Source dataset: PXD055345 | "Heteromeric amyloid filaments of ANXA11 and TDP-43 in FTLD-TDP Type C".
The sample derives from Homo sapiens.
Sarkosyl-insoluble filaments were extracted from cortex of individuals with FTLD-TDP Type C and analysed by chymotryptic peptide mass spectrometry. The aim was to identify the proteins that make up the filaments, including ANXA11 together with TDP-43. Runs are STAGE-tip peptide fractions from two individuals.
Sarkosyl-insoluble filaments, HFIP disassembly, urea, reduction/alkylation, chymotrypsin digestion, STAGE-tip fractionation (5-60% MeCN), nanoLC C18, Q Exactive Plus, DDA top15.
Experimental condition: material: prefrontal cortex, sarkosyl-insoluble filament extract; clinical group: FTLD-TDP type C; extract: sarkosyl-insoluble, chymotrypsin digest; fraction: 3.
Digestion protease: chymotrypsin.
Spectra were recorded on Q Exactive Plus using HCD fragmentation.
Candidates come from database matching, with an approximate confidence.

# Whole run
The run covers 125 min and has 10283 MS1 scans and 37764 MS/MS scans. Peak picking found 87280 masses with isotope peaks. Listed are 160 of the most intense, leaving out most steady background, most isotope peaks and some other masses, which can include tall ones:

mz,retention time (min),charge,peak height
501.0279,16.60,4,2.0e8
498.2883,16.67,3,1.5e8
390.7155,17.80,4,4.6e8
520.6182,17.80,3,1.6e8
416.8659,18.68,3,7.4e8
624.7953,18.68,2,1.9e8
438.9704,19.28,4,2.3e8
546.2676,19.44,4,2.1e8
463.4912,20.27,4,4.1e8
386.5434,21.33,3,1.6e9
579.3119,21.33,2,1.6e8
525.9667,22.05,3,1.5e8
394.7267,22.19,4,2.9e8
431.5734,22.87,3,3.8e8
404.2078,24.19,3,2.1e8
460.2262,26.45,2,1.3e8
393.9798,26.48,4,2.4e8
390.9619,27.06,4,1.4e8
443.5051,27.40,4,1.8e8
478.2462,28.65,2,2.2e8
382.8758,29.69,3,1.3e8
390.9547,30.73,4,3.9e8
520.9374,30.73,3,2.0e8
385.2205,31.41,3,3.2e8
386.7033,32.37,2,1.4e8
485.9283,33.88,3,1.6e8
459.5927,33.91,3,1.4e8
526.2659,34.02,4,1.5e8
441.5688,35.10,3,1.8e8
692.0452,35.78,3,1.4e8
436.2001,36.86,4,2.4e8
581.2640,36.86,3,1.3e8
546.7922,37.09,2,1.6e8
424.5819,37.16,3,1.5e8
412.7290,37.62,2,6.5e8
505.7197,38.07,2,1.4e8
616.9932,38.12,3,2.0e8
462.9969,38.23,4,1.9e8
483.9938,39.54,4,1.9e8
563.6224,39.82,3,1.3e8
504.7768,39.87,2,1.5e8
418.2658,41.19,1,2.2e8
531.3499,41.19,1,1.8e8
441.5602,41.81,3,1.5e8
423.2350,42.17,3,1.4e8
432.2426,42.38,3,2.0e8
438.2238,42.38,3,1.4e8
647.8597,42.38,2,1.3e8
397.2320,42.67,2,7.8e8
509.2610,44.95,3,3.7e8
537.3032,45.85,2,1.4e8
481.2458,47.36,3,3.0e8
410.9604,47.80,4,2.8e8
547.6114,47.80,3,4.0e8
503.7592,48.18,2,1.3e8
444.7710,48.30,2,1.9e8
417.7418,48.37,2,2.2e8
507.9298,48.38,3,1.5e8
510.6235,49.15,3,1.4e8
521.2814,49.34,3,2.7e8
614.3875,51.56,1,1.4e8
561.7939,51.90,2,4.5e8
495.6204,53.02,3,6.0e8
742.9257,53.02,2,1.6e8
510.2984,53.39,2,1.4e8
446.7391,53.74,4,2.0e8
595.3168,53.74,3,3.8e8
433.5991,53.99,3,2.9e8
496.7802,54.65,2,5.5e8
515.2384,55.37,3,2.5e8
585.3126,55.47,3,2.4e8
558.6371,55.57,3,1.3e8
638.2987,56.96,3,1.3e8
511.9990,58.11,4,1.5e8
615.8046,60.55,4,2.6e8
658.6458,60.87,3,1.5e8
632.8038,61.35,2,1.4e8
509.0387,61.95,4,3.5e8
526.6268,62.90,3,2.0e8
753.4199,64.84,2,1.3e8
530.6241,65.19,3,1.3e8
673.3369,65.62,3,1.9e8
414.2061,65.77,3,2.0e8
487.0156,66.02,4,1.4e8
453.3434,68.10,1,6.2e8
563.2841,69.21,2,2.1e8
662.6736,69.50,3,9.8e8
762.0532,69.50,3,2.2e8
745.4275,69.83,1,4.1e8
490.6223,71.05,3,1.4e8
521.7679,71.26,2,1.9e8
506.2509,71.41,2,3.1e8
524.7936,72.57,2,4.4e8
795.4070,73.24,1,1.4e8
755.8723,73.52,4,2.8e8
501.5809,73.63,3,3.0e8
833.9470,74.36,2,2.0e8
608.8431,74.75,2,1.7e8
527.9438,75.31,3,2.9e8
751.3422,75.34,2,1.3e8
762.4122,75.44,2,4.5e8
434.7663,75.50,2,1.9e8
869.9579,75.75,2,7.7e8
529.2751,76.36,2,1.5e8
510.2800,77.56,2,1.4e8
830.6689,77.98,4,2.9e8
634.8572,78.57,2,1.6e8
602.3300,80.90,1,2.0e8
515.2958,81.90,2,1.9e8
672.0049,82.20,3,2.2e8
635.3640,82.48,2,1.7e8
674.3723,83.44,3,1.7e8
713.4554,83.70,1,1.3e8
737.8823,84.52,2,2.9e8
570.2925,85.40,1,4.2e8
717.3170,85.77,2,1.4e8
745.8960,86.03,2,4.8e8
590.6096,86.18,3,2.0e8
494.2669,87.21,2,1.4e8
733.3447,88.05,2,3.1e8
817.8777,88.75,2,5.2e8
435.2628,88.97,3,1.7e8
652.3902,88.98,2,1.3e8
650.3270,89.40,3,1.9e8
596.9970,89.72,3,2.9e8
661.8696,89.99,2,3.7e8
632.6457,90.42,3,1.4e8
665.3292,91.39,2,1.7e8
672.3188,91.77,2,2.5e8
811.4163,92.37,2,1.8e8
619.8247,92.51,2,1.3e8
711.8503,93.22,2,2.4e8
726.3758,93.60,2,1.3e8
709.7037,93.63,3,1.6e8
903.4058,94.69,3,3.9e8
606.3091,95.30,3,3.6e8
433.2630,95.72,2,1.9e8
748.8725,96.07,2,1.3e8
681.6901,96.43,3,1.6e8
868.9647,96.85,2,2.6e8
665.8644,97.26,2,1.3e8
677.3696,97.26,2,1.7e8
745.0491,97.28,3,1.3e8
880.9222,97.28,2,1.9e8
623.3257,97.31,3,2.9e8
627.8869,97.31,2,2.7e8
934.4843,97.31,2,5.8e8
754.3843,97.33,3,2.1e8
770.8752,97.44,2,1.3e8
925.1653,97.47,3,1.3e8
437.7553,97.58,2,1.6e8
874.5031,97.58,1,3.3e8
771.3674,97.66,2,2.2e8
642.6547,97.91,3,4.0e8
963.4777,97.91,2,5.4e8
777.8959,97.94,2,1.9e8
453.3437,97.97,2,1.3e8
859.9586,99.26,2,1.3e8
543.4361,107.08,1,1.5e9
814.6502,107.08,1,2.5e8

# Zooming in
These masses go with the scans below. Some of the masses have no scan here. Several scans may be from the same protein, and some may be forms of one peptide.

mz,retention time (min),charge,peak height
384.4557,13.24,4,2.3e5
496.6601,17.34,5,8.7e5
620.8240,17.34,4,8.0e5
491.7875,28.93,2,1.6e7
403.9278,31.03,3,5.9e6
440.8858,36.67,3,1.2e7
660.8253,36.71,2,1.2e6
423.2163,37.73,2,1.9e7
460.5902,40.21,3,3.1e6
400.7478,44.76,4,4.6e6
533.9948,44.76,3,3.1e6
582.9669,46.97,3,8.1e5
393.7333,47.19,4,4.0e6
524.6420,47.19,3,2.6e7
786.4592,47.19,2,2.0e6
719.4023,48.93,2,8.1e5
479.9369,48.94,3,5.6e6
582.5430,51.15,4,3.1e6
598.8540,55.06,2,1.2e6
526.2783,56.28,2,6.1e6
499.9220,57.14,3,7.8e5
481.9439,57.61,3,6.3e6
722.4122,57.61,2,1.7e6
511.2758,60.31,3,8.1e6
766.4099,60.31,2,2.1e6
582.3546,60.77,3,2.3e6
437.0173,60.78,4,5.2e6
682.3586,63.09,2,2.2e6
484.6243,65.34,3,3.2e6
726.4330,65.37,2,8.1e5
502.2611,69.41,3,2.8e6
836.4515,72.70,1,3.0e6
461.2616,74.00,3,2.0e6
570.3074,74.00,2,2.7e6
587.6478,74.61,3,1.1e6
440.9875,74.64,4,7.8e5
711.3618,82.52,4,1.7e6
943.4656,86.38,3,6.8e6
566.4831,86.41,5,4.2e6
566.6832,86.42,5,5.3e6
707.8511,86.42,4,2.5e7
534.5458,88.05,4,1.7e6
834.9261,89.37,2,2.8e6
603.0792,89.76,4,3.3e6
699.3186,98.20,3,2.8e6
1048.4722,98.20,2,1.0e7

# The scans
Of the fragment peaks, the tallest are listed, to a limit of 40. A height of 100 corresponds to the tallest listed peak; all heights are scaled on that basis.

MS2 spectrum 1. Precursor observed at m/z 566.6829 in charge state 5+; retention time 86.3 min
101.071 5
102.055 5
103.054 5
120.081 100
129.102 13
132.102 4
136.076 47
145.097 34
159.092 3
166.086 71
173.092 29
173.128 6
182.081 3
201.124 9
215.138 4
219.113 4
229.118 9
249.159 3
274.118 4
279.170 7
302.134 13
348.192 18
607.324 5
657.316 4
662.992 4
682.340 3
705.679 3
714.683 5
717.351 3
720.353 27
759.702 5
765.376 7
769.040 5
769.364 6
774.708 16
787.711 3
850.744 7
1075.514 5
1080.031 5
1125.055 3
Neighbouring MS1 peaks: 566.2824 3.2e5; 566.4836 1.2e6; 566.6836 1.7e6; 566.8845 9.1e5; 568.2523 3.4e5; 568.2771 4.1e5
Ranking:
1. TAEIEKIQKGDSKKDDEENYLDLF isolated at M+1, probability 90%
Protein: KH domain-containing, RNA-binding, signal transduction-associated protein 1 (KHDRBS1, Q07666)
Assignments: 166.086: y1 +F, 279.170: y2 +L, 173.092: b2 +TA, 302.134: b3 +E, 607.324: b11 2+, 682.340: b18 3+, 1080.031: b19 2+ +N, 720.353: b19 3+, 774.708: b20 3+ +Y, 850.744: b22 3+ +LD, 145.097: a2, 201.124: LD-CO internal, 229.118: LD internal, 101.071: imm Q, 102.055: imm E, 120.081: imm F, 136.076: imm Y

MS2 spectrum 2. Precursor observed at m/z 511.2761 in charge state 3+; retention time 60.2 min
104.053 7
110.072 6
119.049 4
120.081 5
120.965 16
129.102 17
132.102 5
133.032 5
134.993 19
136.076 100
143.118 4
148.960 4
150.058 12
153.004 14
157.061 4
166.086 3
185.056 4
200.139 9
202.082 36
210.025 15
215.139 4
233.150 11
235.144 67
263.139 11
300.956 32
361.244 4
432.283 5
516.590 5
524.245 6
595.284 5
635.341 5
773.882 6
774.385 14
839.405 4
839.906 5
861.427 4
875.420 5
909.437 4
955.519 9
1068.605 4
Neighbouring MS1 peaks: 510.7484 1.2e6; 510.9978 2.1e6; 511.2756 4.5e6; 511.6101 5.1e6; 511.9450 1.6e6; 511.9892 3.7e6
Ranking:
1. YVSNIDGTHIAKTL, probability 99%
Protein: Glucose-6-phosphate isomerase (GPI, P06744)
Assignments: 132.102: y1 +L, 233.150: y2 +T, 361.244: y3 +K, 432.283: y4 +A, 955.519: y9, 1068.605: y10 +I, 635.341: y12 2+ +SN, 263.139: b2 +YV, 215.139: y2-H2O, 235.144: a2, 200.139: AK internal, 202.082: SN internal, 110.072: imm H, 136.076: imm Y

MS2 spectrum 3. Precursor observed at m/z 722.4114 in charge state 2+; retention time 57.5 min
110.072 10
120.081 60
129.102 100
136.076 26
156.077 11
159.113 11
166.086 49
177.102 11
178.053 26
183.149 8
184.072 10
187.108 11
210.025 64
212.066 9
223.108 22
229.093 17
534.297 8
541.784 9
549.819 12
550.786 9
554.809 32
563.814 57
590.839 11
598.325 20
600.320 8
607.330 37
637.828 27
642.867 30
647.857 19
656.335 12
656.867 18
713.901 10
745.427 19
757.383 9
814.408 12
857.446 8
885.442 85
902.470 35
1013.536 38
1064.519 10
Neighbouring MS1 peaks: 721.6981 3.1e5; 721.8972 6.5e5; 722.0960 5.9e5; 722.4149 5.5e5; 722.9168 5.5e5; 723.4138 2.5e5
Ranking:
1. RLQEETGAKISVL, probability 99%
Protein: KH domain-containing, RNA-binding, signal transduction-associated protein 1 (KHDRBS1, Q07666)
Assignments: 656.335: b5, 757.383: b6 +T, 814.408: b7 +G, 885.442: b8 +A, 1013.536: b9 +K, 563.814: b10 2+ +I, 607.330: b11 2+ +S, 656.867: b12 2+ +V, 554.809: b10-H2O 2+, 598.325: b11-H2O 2+, 647.857: b12-H2O 2+, 857.446: a8, 713.901: prec-NH3 2+

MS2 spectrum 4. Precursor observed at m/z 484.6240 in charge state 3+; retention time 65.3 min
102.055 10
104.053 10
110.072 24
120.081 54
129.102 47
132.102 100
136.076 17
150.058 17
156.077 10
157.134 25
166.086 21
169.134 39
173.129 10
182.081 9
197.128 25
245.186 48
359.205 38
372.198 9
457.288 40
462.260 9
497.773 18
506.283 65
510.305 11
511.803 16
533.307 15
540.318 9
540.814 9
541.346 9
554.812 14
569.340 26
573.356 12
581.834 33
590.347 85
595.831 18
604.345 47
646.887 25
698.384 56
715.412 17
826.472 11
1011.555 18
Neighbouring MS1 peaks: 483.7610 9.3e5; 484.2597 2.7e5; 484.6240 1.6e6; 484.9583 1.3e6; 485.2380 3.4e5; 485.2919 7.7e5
Ranking:
1. RTTPLEKNAPVLL, probability 99%
Protein: Glucose-6-phosphate isomerase (GPI, P06744)
Assignments: 132.102: y1 +L, 245.186: y2 +L, 359.205: b3 +RTT, 569.340: b5 +PL, 698.384: b6 +E, 826.472: b7 +K, 1011.555: b9 +NA, 506.283: b9 2+, 554.812: b10 2+ +P, 604.345: b11 2+ +V, 497.773: b9-NH3 2+, 595.831: b11-NH3 2+, 541.346: a5, 169.134: PV-CO internal, 197.128: PV internal, 102.055: imm E

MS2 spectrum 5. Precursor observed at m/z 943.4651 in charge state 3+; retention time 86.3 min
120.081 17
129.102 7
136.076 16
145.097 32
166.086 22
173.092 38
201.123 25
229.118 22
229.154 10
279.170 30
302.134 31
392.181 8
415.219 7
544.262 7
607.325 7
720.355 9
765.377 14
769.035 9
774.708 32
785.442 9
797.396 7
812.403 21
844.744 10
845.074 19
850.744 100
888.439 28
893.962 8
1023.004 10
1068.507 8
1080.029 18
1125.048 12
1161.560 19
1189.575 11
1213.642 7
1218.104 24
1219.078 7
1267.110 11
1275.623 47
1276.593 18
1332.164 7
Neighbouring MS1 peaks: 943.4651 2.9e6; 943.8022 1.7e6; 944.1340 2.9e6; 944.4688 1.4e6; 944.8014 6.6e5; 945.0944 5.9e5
Ranking:
1. TAEIEKIQKGDSKKDDEENYLDLF, probability 99%
Protein: KH domain-containing, RNA-binding, signal transduction-associated protein 1 (KHDRBS1, Q07666)
Assignments: 166.086: y1 +F, 279.170: y2 +L, 173.092: b2 +TA, 302.134: b3 +E, 415.219: b4 +I, 544.262: b5 +E, 785.442: b7 +KI, 1213.642: b11, 607.325: b11 2+, 893.962: b16 2+, 1023.004: b18 2+ +EE, 1080.029: b19 2+ +N, 1161.560: b20 2+ +Y, 1218.104: b21 2+ +L, 1275.623: b22 2+ +D, 1332.164: b23 2+ +L, 1267.110: b22-NH3 2+, 145.097: a2, 201.123: LD-CO internal, 229.118: LD internal, 392.181: YLD internal, 120.081: imm F, 136.076: imm Y

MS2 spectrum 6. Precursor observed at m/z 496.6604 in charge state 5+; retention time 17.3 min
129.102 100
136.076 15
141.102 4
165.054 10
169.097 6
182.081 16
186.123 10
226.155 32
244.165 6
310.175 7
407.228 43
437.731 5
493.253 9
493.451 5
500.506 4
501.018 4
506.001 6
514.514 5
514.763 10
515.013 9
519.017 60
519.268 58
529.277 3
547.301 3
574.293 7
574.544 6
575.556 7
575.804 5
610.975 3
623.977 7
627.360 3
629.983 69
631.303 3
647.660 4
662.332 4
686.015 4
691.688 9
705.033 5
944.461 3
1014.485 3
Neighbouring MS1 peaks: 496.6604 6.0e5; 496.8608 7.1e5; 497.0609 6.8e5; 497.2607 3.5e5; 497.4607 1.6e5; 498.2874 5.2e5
Ranking:
1. GKGSMRDKAKEEELRKGGDPKY, probability 60%
2. none of these, probability 40%
Protein: KH domain-containing, RNA-binding, signal transduction-associated protein 1 (KHDRBS1, Q07666), if the peptide is right
Assignments: 182.081: y1 +Y, 310.175: y2 +K, 407.228: y3 +P, 186.123: b2 +GK, 691.688: b19 3+, 169.097: b2-NH3, 493.253: prec-NH3 5+, 136.076: imm Y, 493.451: prec-NH3 5+ 13C

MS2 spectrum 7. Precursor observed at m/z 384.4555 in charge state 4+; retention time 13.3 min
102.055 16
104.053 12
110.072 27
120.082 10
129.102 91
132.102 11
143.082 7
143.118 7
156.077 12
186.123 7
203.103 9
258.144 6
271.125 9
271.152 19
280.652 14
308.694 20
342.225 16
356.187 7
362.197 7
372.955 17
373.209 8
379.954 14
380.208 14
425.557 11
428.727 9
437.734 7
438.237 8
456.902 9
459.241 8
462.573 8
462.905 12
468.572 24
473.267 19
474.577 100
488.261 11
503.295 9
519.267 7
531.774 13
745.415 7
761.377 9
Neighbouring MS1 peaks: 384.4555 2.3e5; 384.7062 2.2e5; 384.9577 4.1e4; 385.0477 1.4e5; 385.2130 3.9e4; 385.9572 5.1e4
Ranking:
1. MRGKSTEEARKEL, probability 99%
Protein: Glucose-6-phosphate isomerase (GPI, P06744)
Assignments: 132.102: y1 +L, 308.694: y5 2+, 745.415: y6 +E, 373.209: y6 2+, 437.734: y7 2+ +E, 488.261: y8 2+ +T, 531.774: y9 2+ +S, 473.267: b4, 280.652: b5 2+ +S, 425.557: b11 3+, 468.572: b12 3+ +E, 428.727: y7-H2O 2+, 271.125: b2-NH3, 379.954: prec-H2O 4+, 342.225: RGK internal, 102.055: imm E, 104.053: imm M, 380.208: prec-H2O 4+ 13C

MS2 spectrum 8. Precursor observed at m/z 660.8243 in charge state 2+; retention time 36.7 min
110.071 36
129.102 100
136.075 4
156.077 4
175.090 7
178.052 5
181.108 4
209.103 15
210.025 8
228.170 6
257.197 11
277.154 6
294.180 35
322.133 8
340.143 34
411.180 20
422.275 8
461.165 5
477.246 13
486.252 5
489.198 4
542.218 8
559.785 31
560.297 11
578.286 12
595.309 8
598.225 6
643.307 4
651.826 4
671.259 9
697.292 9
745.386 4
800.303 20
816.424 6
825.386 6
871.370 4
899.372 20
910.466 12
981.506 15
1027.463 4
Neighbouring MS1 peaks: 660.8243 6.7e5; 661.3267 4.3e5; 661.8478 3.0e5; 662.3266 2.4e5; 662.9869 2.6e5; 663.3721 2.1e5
Ranking:
1. MAHAMEEVKKF, probability 99%
Protein: KH domain-containing, RNA-binding, signal transduction-associated protein 1 (KHDRBS1, Q07666)
Assignments: 294.180: y2 +KF, 422.275: y3 +K, 910.466: y7, 981.506: y8 +A, 559.785: y9 2+ +H, 595.309: y10 2+ +A, 340.143: b3 +MAH, 411.180: b4 +A, 542.218: b5 +M, 671.259: b6 +E, 800.303: b7 +E, 899.372: b8 +V, 1027.463: b9 +K, 578.286: b10 2+ +K, 277.154: y2-NH3, 322.133: b3-H2O, 175.090: a2, 181.108: AH-CO internal, 209.103: AH internal, 228.170: VK internal, 257.197: KK internal, 461.165: AMEE internal, 486.252: EEVK internal, 489.198: MEEV internal, 110.071: imm H

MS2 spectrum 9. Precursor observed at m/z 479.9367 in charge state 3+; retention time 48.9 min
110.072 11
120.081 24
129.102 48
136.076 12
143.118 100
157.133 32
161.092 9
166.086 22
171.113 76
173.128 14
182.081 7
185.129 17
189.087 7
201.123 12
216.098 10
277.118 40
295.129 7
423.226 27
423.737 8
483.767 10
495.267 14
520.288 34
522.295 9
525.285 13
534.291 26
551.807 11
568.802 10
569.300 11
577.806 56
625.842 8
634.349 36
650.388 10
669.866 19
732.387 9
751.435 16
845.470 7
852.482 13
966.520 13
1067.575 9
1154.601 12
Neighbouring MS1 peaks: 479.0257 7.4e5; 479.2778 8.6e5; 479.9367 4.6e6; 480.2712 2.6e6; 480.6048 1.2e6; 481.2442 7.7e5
Ranking:
1. VALSTNTTKVKEF, probability 99%
Protein: Glucose-6-phosphate isomerase (GPI, P06744)
Assignments: 166.086: y1 +F, 295.129: y2 +E, 423.226: y3 +K, 522.295: y4 +V, 650.388: y5 +K, 751.435: y6 +T, 852.482: y7 +T, 966.520: y8 +N, 483.767: y8 2+, 1067.575: y9 +T, 534.291: y9 2+, 1154.601: y10 +S, 577.806: y10 2+, 634.349: y11 2+ +L, 669.866: y12 2+ +A, 171.113: b2 +VA, 277.118: y2-H2O, 525.285: y9-H2O 2+, 568.802: y10-H2O 2+, 625.842: y11-NH3 2+, 143.118: a2, 157.133: AL-CO internal, 161.092: ST-CO internal, 173.128: LS-CO internal, 185.129: AL internal, 189.087: ST internal, 201.123: LS internal, 216.098: TN internal, 120.081: imm F, 569.300: y10-H2O 2+ 13C

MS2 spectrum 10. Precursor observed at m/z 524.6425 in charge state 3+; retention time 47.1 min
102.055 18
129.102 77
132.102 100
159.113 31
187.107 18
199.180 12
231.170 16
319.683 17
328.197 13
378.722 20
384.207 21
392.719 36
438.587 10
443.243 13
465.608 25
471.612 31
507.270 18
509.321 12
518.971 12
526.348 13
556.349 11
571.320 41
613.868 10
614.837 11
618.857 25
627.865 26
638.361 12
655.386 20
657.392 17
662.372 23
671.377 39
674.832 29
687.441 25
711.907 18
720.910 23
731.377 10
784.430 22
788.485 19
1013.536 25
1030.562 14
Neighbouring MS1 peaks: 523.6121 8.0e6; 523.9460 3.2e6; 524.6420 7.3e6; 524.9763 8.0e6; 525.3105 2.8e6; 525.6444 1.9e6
Against scan 3, this peptide measures about 128.10 Da heavier. Shifted by that mass, divided by the ion's charge: scan 3's b5 to 784.430 (b6 here), b8 to 1013.536 (b9 here), b10 2+ to 627.865 (b11 2+ here), b11 2+ to 671.377 (b12 2+ here), b12 2+ to 720.910 (b13 2+ here).
Ranking:
1. KRLQEETGAKISVL, probability 99%
Protein: KH domain-containing, RNA-binding, signal transduction-associated protein 1 (KHDRBS1, Q07666)
Assignments: 132.102: y1 +L, 231.170: y2 +V, 687.441: y7, 788.485: y8 +T, 526.348: b4, 655.386: b5 +E, 328.197: b5 2+, 784.430: b6 +E, 392.719: b6 2+, 443.243: b7 2+ +T, 1013.536: b9 +GA, 507.270: b9 2+, 571.320: b10 2+ +K, 627.865: b11 2+ +I, 671.377: b12 2+ +S, 720.910: b13 2+ +V, 509.321: b4-NH3, 638.361: b5-NH3, 319.683: b5-NH3 2+, 384.207: b6-NH3 2+, 618.857: b11-H2O 2+, 662.372: b12-H2O 2+, 711.907: b13-H2O 2+, 518.971: prec-NH3 3+, 159.113: SV-CO internal, 187.107: SV internal, 102.055: imm E

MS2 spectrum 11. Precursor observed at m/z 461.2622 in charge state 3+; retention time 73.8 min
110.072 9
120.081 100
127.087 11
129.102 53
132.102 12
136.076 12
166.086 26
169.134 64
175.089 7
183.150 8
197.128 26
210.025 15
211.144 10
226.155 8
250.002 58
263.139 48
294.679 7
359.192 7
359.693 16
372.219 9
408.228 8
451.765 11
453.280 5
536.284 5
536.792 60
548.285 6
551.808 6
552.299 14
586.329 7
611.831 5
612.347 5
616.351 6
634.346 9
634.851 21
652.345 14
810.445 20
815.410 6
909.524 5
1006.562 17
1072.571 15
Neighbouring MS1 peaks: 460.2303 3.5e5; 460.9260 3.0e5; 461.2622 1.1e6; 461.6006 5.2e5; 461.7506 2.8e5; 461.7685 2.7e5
Ranking:
1. IPVKQYPKFNF isolated at M+1, probability 98%
Protein: KH domain-containing, RNA-binding, signal transduction-associated protein 1 (KHDRBS1, Q07666) (or a close relative)
Assignments: 166.086: y1 +F, 652.345: y5, 815.410: y6 +Y, 536.284: y8 2+ +KQ, 634.346: y10 2+ +PV, 211.144: b2 +IP, 183.150: a2, 453.280: PVKQ internal, 120.081: imm F, 136.076: imm Y, 634.851: y10 2+ 13C

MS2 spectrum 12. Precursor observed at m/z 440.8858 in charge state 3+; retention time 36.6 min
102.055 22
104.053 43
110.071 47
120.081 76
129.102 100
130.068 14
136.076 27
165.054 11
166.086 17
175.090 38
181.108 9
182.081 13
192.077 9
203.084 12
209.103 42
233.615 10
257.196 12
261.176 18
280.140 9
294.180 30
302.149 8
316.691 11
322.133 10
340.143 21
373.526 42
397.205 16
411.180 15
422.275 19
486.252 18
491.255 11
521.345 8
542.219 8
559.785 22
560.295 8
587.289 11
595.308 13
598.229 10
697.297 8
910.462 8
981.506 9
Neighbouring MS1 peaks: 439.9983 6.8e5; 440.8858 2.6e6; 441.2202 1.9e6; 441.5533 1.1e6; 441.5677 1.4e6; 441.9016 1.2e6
Same neutral mass as scan 8, at another charge and at about the same time. The peaks in common include scan 8's b4, b5, y2, y3, y7, y8, y9 2+ and y10 2+.
Ranking:
1. MAHAMEEVKKF, probability 99%
Protein: KH domain-containing, RNA-binding, signal transduction-associated protein 1 (KHDRBS1, Q07666)
Assignments: 166.086: y1 +F, 294.180: y2 +K, 422.275: y3 +K, 521.345: y4 +V, 261.176: y4 2+, 910.462: y7 +MEE, 981.506: y8 +A, 491.255: y8 2+, 559.785: y9 2+ +H, 373.526: y9 3+, 595.308: y10 2+ +A, 397.205: y10 3+, 203.084: b2 +MA, 340.143: b3 +H, 411.180: b4 +A, 542.219: b5 +M, 316.691: y5-H2O 2+, 322.133: b3-H2O, 175.090: a2, 181.108: AH-CO internal, 209.103: AH internal, 257.196: KK internal, 280.140: AHA internal, 486.252: EEVK internal, 102.055: imm E, 104.053: imm M, 110.071: imm H, 120.081: imm F

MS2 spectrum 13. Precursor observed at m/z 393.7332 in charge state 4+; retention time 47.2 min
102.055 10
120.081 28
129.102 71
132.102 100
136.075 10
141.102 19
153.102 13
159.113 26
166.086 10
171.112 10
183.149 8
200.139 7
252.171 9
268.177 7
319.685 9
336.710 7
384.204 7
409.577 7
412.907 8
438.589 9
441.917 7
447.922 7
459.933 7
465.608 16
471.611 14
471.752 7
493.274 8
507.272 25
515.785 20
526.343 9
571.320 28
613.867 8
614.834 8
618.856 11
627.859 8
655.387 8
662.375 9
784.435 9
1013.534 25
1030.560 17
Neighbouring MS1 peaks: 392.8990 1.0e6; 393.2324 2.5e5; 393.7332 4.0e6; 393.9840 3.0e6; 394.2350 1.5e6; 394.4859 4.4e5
The same neutral mass as scan 10, in a different charge state and at about the same time. Recurring here: that scan's b4, b5, b6, b9, b9 2+, b10 2+, b11 2+ and y1.
Ranking:
1. KRLQEETGAKISVL, probability 99%
Protein: KH domain-containing, RNA-binding, signal transduction-associated protein 1 (KHDRBS1, Q07666)
Assignments: 132.102: y1 +L, 526.343: b4, 655.387: b5 +E, 784.435: b6 +E, 471.752: b8 2+ +TG, 1013.534: b9 +A, 507.272: b9 2+, 571.320: b10 2+ +K, 627.859: b11 2+ +I, 447.922: b12 3+ +S, 268.177: b2-NH3, 319.685: b5-NH3 2+, 384.204: b6-NH3 2+, 618.856: b11-H2O 2+, 662.375: b12-H2O 2+, 200.139: AK internal, 102.055: imm E

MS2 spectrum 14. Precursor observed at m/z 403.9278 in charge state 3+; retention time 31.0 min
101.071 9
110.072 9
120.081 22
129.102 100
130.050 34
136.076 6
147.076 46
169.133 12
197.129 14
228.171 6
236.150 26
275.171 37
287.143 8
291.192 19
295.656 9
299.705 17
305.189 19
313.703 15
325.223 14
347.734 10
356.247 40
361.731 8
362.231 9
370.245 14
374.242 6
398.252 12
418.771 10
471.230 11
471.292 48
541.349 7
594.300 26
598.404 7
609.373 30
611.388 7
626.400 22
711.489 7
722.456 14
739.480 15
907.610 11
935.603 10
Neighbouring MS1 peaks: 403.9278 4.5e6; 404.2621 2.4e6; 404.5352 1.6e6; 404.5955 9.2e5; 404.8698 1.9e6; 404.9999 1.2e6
Ranking:
1. KERVLIPVKQ, probability 99%
Protein: KH domain-containing, RNA-binding, signal transduction-associated protein 1 (KHDRBS1, Q07666)
Assignments: 147.076: y1 +Q, 275.171: y2 +K, 374.242: y3 +V, 471.292: y4 +P, 236.150: y4 2+, 626.400: b5, 313.703: b5 2+, 739.480: b6 +I, 370.245: b6 2+, 418.771: b7 2+ +P, 935.603: b8 +V, 130.050: y1-NH3, 609.373: b5-NH3, 305.189: b5-NH3 2+, 722.456: b6-NH3, 361.731: b6-NH3 2+, 598.404: a5, 711.489: a6, 907.610: a8, 398.252: prec-NH3 3+, 169.133: PV-CO internal, 197.129: PV internal, 228.171: VK internal, 325.223: PVK internal, 101.071: imm Q

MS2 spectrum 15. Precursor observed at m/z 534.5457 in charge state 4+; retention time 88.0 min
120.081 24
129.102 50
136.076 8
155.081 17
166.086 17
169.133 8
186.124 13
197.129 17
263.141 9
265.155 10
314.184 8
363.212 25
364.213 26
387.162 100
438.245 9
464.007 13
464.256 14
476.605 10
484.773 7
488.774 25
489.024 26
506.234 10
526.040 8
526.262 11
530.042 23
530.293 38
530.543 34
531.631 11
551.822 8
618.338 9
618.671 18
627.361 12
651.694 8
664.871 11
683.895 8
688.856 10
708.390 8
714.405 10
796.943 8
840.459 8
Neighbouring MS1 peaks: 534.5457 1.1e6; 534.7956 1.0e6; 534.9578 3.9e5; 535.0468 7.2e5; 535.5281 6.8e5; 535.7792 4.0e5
Ranking:
1. QAAGKSPEDLERLLPHKVF, probability 90%
Protein: Glucose-6-phosphate isomerase (GPI, P06744)
Assignments: 166.086: y1 +F, 265.155: y2 +V, 197.129: y3 2+ +K, 627.361: y5 +PH, 314.184: y5 2+, 683.895: y11 2+, 796.943: y13 2+ +PE, 531.631: y13 3+, 840.459: y14 2+ +S, 484.773: y17 4+ +AGK, 438.245: b5-H2O, 526.262: b6-NH3, 263.141: b6-H2O 2+, 530.042: prec-H2O 4+, 530.293: prec-NH3 4+, 363.212: PHK internal, 120.081: imm F, 530.543: prec-NH3 4+ 13C

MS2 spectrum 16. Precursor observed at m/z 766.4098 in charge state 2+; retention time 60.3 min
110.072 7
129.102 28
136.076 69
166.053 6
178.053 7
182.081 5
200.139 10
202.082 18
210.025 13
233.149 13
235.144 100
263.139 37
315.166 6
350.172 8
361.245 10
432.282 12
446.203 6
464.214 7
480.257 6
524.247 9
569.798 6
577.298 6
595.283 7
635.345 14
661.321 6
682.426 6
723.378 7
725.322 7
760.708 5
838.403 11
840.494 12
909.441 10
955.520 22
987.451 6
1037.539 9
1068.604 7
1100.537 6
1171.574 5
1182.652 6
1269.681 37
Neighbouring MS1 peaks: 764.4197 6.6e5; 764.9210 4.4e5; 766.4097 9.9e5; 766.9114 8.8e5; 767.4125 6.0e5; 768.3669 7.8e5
Same neutral mass as scan 2, in a different charge state and at about the same time. Recurring here: scan 2's b2, y2, y3, y4, y9, y10 and y12 2+.
Ranking:
1. YVSNIDGTHIAKTL, probability 99%
Protein: Glucose-6-phosphate isomerase (GPI, P06744)
Assignments: 233.149: y2 +TL, 361.245: y3 +K, 432.282: y4 +A, 682.426: y6 +HI, 840.494: y8 +GT, 955.520: y9 +D, 1068.604: y10 +I, 1182.652: y11 +N, 1269.681: y12 +S, 635.345: y12 2+, 263.139: b2 +YV, 350.172: b3 +S, 464.214: b4 +N, 577.298: b5 +I, 987.451: b9, 1100.537: b10 +I, 1171.574: b11 +A, 446.203: b4-H2O, 235.144: a2, 200.139: AK internal, 202.082: SN internal, 315.166: SNI internal, 110.072: imm H, 136.076: imm Y

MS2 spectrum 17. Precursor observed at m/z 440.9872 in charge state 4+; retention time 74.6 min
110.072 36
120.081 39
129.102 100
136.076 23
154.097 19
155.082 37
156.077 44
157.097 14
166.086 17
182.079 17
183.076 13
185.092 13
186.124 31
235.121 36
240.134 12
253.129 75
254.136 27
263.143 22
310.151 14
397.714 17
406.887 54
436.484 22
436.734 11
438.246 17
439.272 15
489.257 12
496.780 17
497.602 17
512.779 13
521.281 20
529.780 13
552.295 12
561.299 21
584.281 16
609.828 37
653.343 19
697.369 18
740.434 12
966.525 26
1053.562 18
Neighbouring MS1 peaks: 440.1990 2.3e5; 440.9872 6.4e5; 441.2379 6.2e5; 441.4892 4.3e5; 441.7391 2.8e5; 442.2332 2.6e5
Against scan 15, this peptide measures about 374.23 Da lighter. Shifted by that mass, divided by the ion's charge: that scan's y5 to 253.129 (y2 here), y11 2+ to 496.780 (y8 2+ here), y13 2+ to 609.828 (y10 2+ here), y13 3+ to 406.887 (y10 3+ here), y14 2+ to 653.343 (y11 2+ here).
Ranking:
1. QAAGKSPEDLERLLPH, probability 99%
Protein: Glucose-6-phosphate isomerase (GPI, P06744)
Assignments: 156.077: y1 +H, 253.129: y2 +P, 496.780: y8 2+, 561.299: y9 2+ +E, 609.828: y10 2+ +P, 406.887: y10 3+, 653.343: y11 2+ +S, 497.602: y13 3+ +GK, 521.281: y14 3+ +A, 235.121: y2-H2O, 552.295: y9-H2O 2+, 183.076: b2-NH3, 310.151: b4-H2O, 438.246: b5-H2O, 263.143: b6-H2O 2+, 436.484: prec-H2O 4+, 436.734: prec-NH3 4+, 157.097: SP-CO internal, 185.092: SP internal, 186.124: GK internal, 110.072: imm H

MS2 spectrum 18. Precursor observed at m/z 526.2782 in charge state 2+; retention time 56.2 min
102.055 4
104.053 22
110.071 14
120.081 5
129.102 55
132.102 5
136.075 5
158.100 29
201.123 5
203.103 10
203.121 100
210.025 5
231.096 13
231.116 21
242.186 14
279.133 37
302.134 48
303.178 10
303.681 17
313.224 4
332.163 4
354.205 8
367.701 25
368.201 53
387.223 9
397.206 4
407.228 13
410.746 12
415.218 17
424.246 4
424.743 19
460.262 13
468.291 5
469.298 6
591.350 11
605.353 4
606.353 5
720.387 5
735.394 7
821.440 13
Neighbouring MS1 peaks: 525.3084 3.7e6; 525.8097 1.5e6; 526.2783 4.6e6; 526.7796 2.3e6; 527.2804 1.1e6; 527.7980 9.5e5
Ranking:
1. MVTEALKPY, probability 99%
Protein: Glucose-6-phosphate isomerase (GPI, P06744)
Assignments: 279.133: y2 +PY, 407.228: y3 +K, 591.350: y5 +AL, 720.387: y6 +E, 821.440: y7 +T, 231.116: b2 +MV, 332.163: b3 +T, 203.121: a2, 302.134: TEA internal, 313.224: ALK internal, 415.218: TEAL internal, 102.055: imm E, 104.053: imm M, 136.075: imm Y

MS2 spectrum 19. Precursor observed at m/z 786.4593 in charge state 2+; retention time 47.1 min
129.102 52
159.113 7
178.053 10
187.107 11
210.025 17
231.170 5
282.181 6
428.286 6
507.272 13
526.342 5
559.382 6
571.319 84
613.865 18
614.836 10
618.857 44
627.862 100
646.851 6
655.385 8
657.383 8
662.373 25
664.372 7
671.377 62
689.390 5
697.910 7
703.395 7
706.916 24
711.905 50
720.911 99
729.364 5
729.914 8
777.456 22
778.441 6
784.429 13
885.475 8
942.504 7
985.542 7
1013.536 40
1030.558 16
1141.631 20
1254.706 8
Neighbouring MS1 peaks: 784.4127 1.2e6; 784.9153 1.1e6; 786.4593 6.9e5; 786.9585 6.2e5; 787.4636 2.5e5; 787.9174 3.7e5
Same neutral mass as scan 13, at another charge and at about the same time. Recurring here: that scan's b4, b5, b6, b9, b9 2+, b10 2+ and b11 2+.
Ranking:
1. KRLQEETGAKISVL, probability 99%
Protein: KH domain-containing, RNA-binding, signal transduction-associated protein 1 (KHDRBS1, Q07666)
Assignments: 231.170: y2 +VL, 559.382: y5 +KIS, 526.342: b4, 655.385: b5 +E, 784.429: b6 +E, 885.475: b7 +T, 942.504: b8 +G, 1013.536: b9 +A, 507.272: b9 2+, 1141.631: b10 +K, 571.319: b10 2+, 1254.706: b11 +I, 627.862: b11 2+, 671.377: b12 2+ +S, 720.911: b13 2+ +V, 618.857: b11-H2O 2+, 662.373: b12-H2O 2+, 711.905: b13-H2O 2+, 985.542: a9, 777.456: prec-H2O 2+, 159.113: SV-CO internal, 187.107: SV internal, 428.286: KISV internal

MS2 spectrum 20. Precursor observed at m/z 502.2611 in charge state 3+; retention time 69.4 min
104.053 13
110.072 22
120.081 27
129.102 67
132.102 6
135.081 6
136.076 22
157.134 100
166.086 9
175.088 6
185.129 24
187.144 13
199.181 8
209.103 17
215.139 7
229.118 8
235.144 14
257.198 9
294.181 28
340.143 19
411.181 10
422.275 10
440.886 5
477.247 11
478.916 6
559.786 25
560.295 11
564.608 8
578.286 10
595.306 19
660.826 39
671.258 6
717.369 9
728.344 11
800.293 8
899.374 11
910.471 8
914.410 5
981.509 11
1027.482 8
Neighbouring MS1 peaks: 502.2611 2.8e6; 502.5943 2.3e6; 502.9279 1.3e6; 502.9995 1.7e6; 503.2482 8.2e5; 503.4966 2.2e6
Relative to scan 12, the neutral mass is about 184.13 Da heavier. The peaks in common include that scan's y1, y2, y3, y7, y8 and y9 2+. Shifted by that mass: that scan's b4 to 595.306 (b6 here).
Ranking:
1. ALMAHAMEEVKKF, probability 99%
Protein: KH domain-containing, RNA-binding, signal transduction-associated protein 1 (KHDRBS1, Q07666)
Assignments: 166.086: y1 +F, 294.181: y2 +K, 422.275: y3 +K, 910.471: y7, 981.509: y8 +A, 559.786: y9 2+ +H, 660.826: y11 2+ +MA, 440.886: y11 3+, 717.369: y12 2+ +L, 185.129: b2 +AL, 595.306: b6, 157.134: a2, 209.103: AH internal, 229.118: EV internal, 257.198: KK internal, 340.143: MAH internal, 411.181: MAHA internal, 104.053: imm M, 110.072: imm H, 120.081: imm F

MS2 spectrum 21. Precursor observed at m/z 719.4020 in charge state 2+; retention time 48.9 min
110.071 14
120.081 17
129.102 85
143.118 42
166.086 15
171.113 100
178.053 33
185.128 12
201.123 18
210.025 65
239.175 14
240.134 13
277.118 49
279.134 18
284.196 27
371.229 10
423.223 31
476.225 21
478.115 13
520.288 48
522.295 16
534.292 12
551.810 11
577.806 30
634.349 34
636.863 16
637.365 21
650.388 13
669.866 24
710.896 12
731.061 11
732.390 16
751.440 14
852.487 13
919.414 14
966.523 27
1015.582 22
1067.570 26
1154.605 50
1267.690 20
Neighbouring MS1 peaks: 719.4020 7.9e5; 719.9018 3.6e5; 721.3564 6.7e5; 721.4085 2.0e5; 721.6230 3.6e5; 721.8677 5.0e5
Same neutral mass as scan 9, in a different charge state and at about the same time. Shared peaks include that scan's y7, y8, y9, y9 2+, y10, y10 2+, y11 2+ and y12 2+.
Ranking:
1. VALSTNTTKVKEF, probability 99%
Protein: Glucose-6-phosphate isomerase (GPI, P06744)
Assignments: 166.086: y1 +F, 423.223: y3 +KE, 522.295: y4 +V, 650.388: y5 +K, 751.440: y6 +T, 852.487: y7 +T, 966.523: y8 +N, 1067.570: y9 +T, 534.292: y9 2+, 1154.605: y10 +S, 577.806: y10 2+, 1267.690: y11 +L, 634.349: y11 2+, 669.866: y12 2+ +A, 171.113: b2 +VA, 284.196: b3 +L, 371.229: b4 +S, 1015.582: b10, 636.863: b12 2+ +KE, 277.118: y2-H2O, 143.118: a2, 185.128: AL internal, 201.123: LS internal, 120.081: imm F, 637.365: b12 2+ 13C

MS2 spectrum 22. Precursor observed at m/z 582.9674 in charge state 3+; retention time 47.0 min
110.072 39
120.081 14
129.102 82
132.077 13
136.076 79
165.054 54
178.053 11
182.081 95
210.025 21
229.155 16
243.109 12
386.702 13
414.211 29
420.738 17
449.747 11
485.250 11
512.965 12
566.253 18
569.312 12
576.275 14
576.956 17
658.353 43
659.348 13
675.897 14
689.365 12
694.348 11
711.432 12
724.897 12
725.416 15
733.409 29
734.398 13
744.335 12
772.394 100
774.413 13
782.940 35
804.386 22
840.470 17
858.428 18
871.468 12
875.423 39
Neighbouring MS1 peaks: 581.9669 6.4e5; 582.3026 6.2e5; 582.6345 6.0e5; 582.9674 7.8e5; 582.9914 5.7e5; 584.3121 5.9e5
Ranking:
1. IRVSSDNVADLHEKY isolated at M+1, probability 99%
Protein: Proteasome subunit beta type-5 (PSMB5, P28074)
Assignments: 182.081: y1 +Y, 576.275: y4 +HEK, 689.365: y5 +L, 804.386: y6 +D, 875.423: y7 +A, 658.353: b6, 772.394: b7 +N, 386.702: b7 2+, 871.468: b8 +V, 576.956: prec-NH3 3+, 110.072: imm H, 136.076: imm Y

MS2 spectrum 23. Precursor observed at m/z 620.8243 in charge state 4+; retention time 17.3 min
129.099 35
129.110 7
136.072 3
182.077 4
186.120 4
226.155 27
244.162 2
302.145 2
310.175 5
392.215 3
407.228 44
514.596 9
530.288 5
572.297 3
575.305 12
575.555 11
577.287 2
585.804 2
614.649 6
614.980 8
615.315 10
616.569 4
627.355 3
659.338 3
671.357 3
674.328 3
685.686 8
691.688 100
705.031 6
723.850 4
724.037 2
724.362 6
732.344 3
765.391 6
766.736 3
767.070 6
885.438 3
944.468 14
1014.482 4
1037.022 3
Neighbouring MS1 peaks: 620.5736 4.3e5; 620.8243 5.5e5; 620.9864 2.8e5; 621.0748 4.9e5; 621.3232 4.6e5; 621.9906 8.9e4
Ranking:
1. GKGSMRDKAKEEELRKGGDPKY isolated at M+1, probability 90%
Protein: KH domain-containing, RNA-binding, signal transduction-associated protein 1 (KHDRBS1, Q07666)
Assignments: 310.175: y2 +KY, 407.228: y3 +P, 765.391: y20 3+, 186.120: b2 +GK, 732.344: b7, 530.288: b10 2+ +KAK, 659.338: b12 2+ +EE, 723.850: b13 2+ +E, 1037.022: b19 2+, 691.688: b19 3+, 724.037: b20 3+ +P, 766.736: b21 3+ +K, 585.804: b11-H2O 2+, 226.155: PK internal, 767.070: b21 3+ 13C

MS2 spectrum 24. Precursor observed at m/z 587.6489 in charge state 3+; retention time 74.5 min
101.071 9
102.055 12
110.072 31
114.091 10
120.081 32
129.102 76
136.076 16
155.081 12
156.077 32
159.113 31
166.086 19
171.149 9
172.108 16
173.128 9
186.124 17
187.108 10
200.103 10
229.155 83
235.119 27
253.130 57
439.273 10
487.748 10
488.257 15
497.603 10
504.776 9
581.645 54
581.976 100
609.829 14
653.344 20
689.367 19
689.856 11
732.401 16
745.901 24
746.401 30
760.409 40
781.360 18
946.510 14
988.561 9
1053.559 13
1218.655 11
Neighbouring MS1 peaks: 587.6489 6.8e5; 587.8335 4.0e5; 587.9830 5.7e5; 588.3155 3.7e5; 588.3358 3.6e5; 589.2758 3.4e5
Same neutral mass as scan 17, in a different charge state and at about the same time. Shared peaks include that scan's y1, y2, y10 2+, y11 2+ and y13 3+.
Ranking:
1. QAAGKSPEDLERLLPH, probability 90%
Protein: Glucose-6-phosphate isomerase (GPI, P06744)
Assignments: 156.077: y1 +H, 253.130: y2 +P, 1218.655: y10, 609.829: y10 2+, 653.344: y11 2+ +S, 745.901: y13 2+ +GK, 497.603: y13 3+, 200.103: b2 +QA, 235.119: y2-H2O, 689.367: b13-H2O 2+, 689.856: b13-NH3 2+, 746.401: b14-NH3 2+, 101.071: a1, 172.108: a2, 581.645: prec-H2O 3+, 581.976: prec-NH3 3+, 186.124: GK internal, 102.055: imm E, 110.072: imm H

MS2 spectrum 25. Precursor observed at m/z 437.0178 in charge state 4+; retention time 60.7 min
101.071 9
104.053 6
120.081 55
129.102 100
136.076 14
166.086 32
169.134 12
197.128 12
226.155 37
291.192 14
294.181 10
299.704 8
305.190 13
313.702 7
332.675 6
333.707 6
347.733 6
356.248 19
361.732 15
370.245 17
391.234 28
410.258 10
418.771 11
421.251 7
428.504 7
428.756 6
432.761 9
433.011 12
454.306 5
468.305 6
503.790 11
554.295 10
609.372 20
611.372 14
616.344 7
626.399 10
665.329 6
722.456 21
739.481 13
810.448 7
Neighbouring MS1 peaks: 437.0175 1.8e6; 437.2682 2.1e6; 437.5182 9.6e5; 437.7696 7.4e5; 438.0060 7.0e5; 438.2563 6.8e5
Against scan 14, the neutral mass is about 535.28 Da heavier. The peaks in common include scan 14's b5, b5 2+, b6, b6 2+ and b7 2+. Shifted by that mass, divided by the ion's charge: that scan's y2 to 810.448 (y6 here), y4 2+ to 503.790 (y8 2+ here).
Ranking:
1. KERVLIPVKQYPKF, probability 99%
Protein: KH domain-containing, RNA-binding, signal transduction-associated protein 1 (KHDRBS1, Q07666)
Assignments: 166.086: y1 +F, 294.181: y2 +K, 391.234: y3 +P, 554.295: y4 +Y, 810.448: y6 +KQ, 503.790: y8 2+ +PV, 333.707: y11 4+ +VLI, 626.399: b5, 313.702: b5 2+, 739.481: b6 +I, 370.245: b6 2+, 418.771: b7 2+ +P, 468.305: b8 2+ +V, 665.329: y5-NH3, 609.372: b5-NH3, 305.190: b5-NH3 2+, 722.456: b6-NH3, 361.732: b6-NH3 2+, 410.258: b7-NH3 2+, 432.761: prec-NH3 4+, 169.134: PV-CO internal, 197.128: PV internal, 226.155: PK internal, 616.344: PVKQY internal, 101.071: imm Q, 120.081: imm F, 136.076: imm Y, 433.011: prec-NH3 4+ 13C

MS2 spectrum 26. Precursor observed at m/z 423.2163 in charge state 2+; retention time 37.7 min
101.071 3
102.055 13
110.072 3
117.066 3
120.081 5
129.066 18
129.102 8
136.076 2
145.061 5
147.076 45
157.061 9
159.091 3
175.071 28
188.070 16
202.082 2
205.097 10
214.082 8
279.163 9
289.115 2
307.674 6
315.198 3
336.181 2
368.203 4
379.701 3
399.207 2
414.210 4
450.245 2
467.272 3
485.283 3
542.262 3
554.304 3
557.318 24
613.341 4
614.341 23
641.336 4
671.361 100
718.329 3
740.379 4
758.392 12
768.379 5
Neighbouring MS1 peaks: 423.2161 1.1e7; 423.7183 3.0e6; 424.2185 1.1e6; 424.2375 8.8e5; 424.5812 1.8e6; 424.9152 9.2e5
Ranking:
1. SSGGPRVW, probability 99%
Protein: Glucose-6-phosphate isomerase (GPI, P06744)
Assignments: 205.097: y1 +W, 557.318: y4 +PRV, 279.163: y4 2+, 614.341: y5 +G, 307.674: y5 2+, 671.361: y6 +G, 336.181: y6 2+, 758.392: y7 +S, 379.701: y7 2+, 175.071: b2 +SS, 289.115: b4 +GG, 542.262: b6 +PR, 641.336: b7 +V, 740.379: y7-H2O, 157.061: b2-H2O, 214.082: b3-H2O, 147.076: a2, 613.341: a7, 414.210: prec-H2O 2+, 117.066: SG-CO internal, 145.061: SG internal, 202.082: SGG internal, 368.203: GGPR internal, 159.091: imm W

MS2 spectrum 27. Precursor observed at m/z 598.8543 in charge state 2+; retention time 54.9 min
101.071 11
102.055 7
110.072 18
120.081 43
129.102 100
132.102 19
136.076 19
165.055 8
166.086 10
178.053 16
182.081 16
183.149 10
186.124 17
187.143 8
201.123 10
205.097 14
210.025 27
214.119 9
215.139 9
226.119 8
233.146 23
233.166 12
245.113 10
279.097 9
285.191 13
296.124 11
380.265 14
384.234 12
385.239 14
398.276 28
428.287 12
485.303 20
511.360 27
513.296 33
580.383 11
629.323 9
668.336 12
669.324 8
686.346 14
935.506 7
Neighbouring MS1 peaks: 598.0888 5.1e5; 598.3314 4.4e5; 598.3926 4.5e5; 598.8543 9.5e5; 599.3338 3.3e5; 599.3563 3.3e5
Ranking:
1. VGKILGPQGNTI, probability 99%
Protein: KH domain-containing, RNA-binding, signal transduction-associated protein 1 (KHDRBS1, Q07666)
Assignments: 132.102: y1 +I, 629.323: y6, 686.346: y7 +G, 285.191: b3 +VGK, 398.276: b4 +I, 511.360: b5 +L, 215.139: y2-H2O, 668.336: y7-H2O, 669.324: y7-NH3, 380.265: b4-H2O, 129.102: a2, 186.124: GK internal, 226.119: PQ internal, 101.071: imm Q

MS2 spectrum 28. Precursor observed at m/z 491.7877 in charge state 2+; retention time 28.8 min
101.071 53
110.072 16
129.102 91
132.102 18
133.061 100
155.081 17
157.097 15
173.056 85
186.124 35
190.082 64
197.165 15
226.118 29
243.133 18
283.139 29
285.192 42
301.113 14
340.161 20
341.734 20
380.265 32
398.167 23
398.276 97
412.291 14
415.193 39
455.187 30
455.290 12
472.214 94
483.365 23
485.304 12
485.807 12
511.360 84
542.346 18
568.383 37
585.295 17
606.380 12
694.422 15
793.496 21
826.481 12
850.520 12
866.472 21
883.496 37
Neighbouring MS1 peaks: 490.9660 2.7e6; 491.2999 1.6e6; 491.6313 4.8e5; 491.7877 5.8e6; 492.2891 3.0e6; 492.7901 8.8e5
Compared with scan 27, the neutral mass is about 214.13 Da lighter. Recurring here: that scan's b3, b4 and b5. Shifted by that mass: scan 27's y6 to 415.193 (y4 here), y7 to 472.214 (y5 here).
Ranking:
1. VGKILGPQGN, probability 99%
Protein: KH domain-containing, RNA-binding, signal transduction-associated protein 1 (KHDRBS1, Q07666)
Assignments: 133.061: y1 +N, 190.082: y2 +G, 415.193: y4 +PQ, 472.214: y5 +G, 585.295: y6 +L, 826.481: y8 +KI, 883.496: y9 +G, 157.097: b2 +VG, 285.192: b3 +K, 398.276: b4 +I, 511.360: b5 +L, 568.383: b6 +G, 793.496: b8 +PQ, 850.520: b9 +G, 173.056: y2-NH3, 301.113: y3-NH3, 398.167: y4-NH3, 455.187: y5-NH3, 866.472: y9-NH3, 380.265: b4-H2O, 129.102: a2, 483.365: a5, 155.081: GP internal, 186.124: GK internal, 226.118: PQ internal, 283.139: GPQ internal, 340.161: GPQG internal, 412.291: GKIL internal, 101.071: imm Q

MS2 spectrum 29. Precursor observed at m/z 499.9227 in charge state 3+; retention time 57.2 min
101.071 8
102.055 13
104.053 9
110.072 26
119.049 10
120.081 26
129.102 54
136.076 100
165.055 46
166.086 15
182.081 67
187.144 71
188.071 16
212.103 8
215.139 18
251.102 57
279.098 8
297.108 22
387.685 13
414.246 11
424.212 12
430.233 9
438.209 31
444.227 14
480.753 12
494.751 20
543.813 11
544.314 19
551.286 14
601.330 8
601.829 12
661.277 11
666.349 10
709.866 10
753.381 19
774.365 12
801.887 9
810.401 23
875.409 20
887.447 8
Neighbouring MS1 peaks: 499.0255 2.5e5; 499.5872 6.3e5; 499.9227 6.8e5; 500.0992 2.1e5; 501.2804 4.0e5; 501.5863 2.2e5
Ranking:
1. TLNTNHGHILVDY isolated at M+1, probability 99%
Protein: Glucose-6-phosphate isomerase (GPI, P06744)
Assignments: 182.081: y1 +Y, 297.108: y2 +D, 215.139: b2 +TL, 430.233: b4 +NT, 875.409: b8, 438.209: b8 2+, 494.751: b9 2+ +I, 279.098: y2-H2O, 187.144: a2, 110.072: imm H, 136.076: imm Y

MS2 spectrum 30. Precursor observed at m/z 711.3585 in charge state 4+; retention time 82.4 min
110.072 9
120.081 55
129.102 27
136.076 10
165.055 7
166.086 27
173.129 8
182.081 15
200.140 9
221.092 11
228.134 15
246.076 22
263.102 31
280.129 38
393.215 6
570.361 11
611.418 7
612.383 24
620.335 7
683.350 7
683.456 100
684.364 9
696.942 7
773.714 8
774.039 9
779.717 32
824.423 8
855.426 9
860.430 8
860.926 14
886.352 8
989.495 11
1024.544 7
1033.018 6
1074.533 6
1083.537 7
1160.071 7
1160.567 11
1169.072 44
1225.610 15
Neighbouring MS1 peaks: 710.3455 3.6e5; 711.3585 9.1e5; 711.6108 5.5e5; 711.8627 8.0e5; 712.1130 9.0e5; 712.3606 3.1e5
Ranking:
1. AKKIEPELDGSAQVTSHDASTNGLINF, probability 90%
Protein: Glucose-6-phosphate isomerase (GPI, P06744)
Assignments: 166.086: y1 +F, 280.129: y2 +N, 393.215: y3 +I, 200.140: b2 +AK, 570.361: b5 +KIE, 620.335: b12 2+, 684.364: b13 2+ +Q, 989.495: b19 2+, 1033.018: b20 2+ +S, 1083.537: b21 2+ +T, 1169.072: b23 2+ +NG, 779.717: b23 3+, 1225.610: b24 2+ +L, 263.102: y2-NH3, 1074.533: b21-H2O 2+, 1160.071: b23-H2O 2+, 1160.567: b23-NH3 2+, 228.134: QV internal, 110.072: imm H, 120.081: imm F

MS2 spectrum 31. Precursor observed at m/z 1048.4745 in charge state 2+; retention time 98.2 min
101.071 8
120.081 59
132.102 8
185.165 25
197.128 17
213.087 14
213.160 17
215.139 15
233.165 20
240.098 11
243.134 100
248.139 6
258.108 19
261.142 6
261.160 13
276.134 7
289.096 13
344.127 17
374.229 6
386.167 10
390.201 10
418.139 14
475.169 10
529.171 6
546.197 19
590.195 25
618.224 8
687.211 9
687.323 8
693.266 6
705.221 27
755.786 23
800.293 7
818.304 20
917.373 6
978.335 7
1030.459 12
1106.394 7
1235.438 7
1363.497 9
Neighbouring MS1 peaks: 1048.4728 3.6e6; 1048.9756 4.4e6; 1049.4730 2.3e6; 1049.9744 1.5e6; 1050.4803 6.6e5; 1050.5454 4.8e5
Ranking:
1. LVPDMMDDIC(+57.02)QEQFLEL, probability 90%
Protein: KH domain-containing, RNA-binding, signal transduction-associated protein 1 (KHDRBS1, Q07666)
Assignments: 132.102: y1 +L, 261.142: y2 +E, 374.229: y3 +L, 213.160: b2 +LV, 687.323: b6, 917.373: b8 +DD, 1030.459: b9 +I, 243.134: y2-H2O, 185.165: a2, 344.127: PDM internal, 386.167: QEQ internal, 390.201: FLE internal, 418.139: C(+57.02)QE internal, 475.169: PDMM internal, 546.197: C(+57.02)QEQ internal, 590.195: PDMMD internal, 705.221: PDMMDD internal, 101.071: imm Q, 120.081: imm F

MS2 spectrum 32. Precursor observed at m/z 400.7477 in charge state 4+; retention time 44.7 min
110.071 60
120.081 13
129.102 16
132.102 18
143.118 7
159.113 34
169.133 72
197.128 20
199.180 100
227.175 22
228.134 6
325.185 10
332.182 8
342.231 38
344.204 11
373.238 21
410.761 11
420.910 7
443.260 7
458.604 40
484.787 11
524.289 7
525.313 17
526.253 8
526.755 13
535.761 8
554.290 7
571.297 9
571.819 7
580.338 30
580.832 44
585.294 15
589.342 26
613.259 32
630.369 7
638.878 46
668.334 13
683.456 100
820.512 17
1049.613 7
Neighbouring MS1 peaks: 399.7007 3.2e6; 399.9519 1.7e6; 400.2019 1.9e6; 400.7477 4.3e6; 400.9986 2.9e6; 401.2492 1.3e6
Ranking:
1. LIPVQTQHPIRKGL, probability 99%
Protein: Glucose-6-phosphate isomerase (GPI, P06744)
Assignments: 132.102: y1 +L, 159.113: y3 2+ +KG, 683.456: y6 +PIR, 342.231: y6 2+, 820.512: y7 +H, 410.761: y7 2+, 1049.613: y9 +TQ, 525.313: y9 2+, 589.342: y10 2+ +Q, 638.878: y11 2+ +V, 458.604: y12 3+ +P, 344.204: y12 4+, 227.175: b2 +LI, 580.338: y10-H2O 2+, 580.832: y10-NH3 2+, 630.369: y11-NH3 2+, 199.180: a2, 169.133: PV-CO internal, 197.128: PV internal, 228.134: VQ internal, 325.185: PVQ internal, 554.290: PVQTQ internal, 110.071: imm H

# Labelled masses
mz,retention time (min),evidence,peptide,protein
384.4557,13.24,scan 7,MRGKSTEEARKEL,GPI
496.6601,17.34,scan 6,GKGSMRDKAKEEELRKGGDPKY (uncertain),"KHDRBS1, if the peptide is right"
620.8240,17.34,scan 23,GKGSMRDKAKEEELRKGGDPKY isolated at M+1,KHDRBS1
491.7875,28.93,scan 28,VGKILGPQGN,KHDRBS1
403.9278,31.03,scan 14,KERVLIPVKQ,KHDRBS1
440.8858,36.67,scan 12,MAHAMEEVKKF,KHDRBS1
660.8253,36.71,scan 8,MAHAMEEVKKF,KHDRBS1
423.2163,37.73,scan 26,SSGGPRVW,GPI
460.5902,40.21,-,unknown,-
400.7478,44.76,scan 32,LIPVQTQHPIRKGL,GPI
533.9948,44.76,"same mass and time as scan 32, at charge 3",LIPVQTQHPIRKGL,GPI
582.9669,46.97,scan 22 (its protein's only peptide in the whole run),IRVSSDNVADLHEKY isolated at M+1,PSMB5 (rests on one peptide)
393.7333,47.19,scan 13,KRLQEETGAKISVL,KHDRBS1
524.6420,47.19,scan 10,KRLQEETGAKISVL,KHDRBS1
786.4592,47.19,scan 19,KRLQEETGAKISVL,KHDRBS1
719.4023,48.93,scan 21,VALSTNTTKVKEF,GPI
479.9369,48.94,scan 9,VALSTNTTKVKEF,GPI
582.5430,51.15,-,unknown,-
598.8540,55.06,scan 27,VGKILGPQGNTI,KHDRBS1
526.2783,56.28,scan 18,MVTEALKPY,GPI
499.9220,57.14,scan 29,TLNTNHGHILVDY isolated at M+1,GPI
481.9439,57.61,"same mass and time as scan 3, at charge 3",RLQEETGAKISVL,KHDRBS1
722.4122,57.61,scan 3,RLQEETGAKISVL,KHDRBS1
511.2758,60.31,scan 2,YVSNIDGTHIAKTL,GPI
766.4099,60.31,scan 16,YVSNIDGTHIAKTL,GPI
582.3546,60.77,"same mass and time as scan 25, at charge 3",KERVLIPVKQYPKF,KHDRBS1
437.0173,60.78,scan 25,KERVLIPVKQYPKF,KHDRBS1
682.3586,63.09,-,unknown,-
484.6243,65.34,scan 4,RTTPLEKNAPVLL,GPI
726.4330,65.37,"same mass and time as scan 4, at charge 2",RTTPLEKNAPVLL,GPI
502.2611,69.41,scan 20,ALMAHAMEEVKKF,KHDRBS1
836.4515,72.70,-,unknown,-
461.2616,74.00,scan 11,IPVKQYPKFNF isolated at M+1,KHDRBS1 (or a close relative)
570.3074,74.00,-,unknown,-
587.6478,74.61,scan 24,QAAGKSPEDLERLLPH,GPI
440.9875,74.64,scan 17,QAAGKSPEDLERLLPH,GPI
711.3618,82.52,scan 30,AKKIEPELDGSAQVTSHDASTNGLINF,GPI
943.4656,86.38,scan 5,TAEIEKIQKGDSKKDDEENYLDLF,KHDRBS1
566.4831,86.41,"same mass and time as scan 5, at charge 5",TAEIEKIQKGDSKKDDEENYLDLF,KHDRBS1
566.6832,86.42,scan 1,TAEIEKIQKGDSKKDDEENYLDLF isolated at M+1,KHDRBS1
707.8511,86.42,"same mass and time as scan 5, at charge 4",TAEIEKIQKGDSKKDDEENYLDLF,KHDRBS1
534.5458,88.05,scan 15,QAAGKSPEDLERLLPHKVF,GPI
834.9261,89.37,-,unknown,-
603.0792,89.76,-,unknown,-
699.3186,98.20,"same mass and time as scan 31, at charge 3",LVPDMMDDIC(+57.02)QEQFLEL,KHDRBS1
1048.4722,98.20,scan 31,LVPDMMDDIC(+57.02)QEQFLEL,KHDRBS1

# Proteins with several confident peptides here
- Scans 1, 3, 5, 8, 10, 11, 12, 13, 14, 19, 20, 23, 25, 27, 28 and 31: 12 peptides of KH domain-containing, RNA-binding, signal transduction-associated protein 1 (KHDRBS1, Q07666). These scans cover residues 126-149, 157-220 and 242-271 of its 443 residues. 1 of the peptides could also come from a close relative. Scan 6 may belong here too.
- Scans 2, 4, 7, 9, 15, 16, 17, 18, 21, 24, 26, 29, 30 and 32: 11 peptides of Glucose-6-phosphate isomerase (GPI, P06744). These scans cover residues 43-55, 166-196, 244-256, 308-320, 407-420, 437-468 and 522-548 of its 558 residues.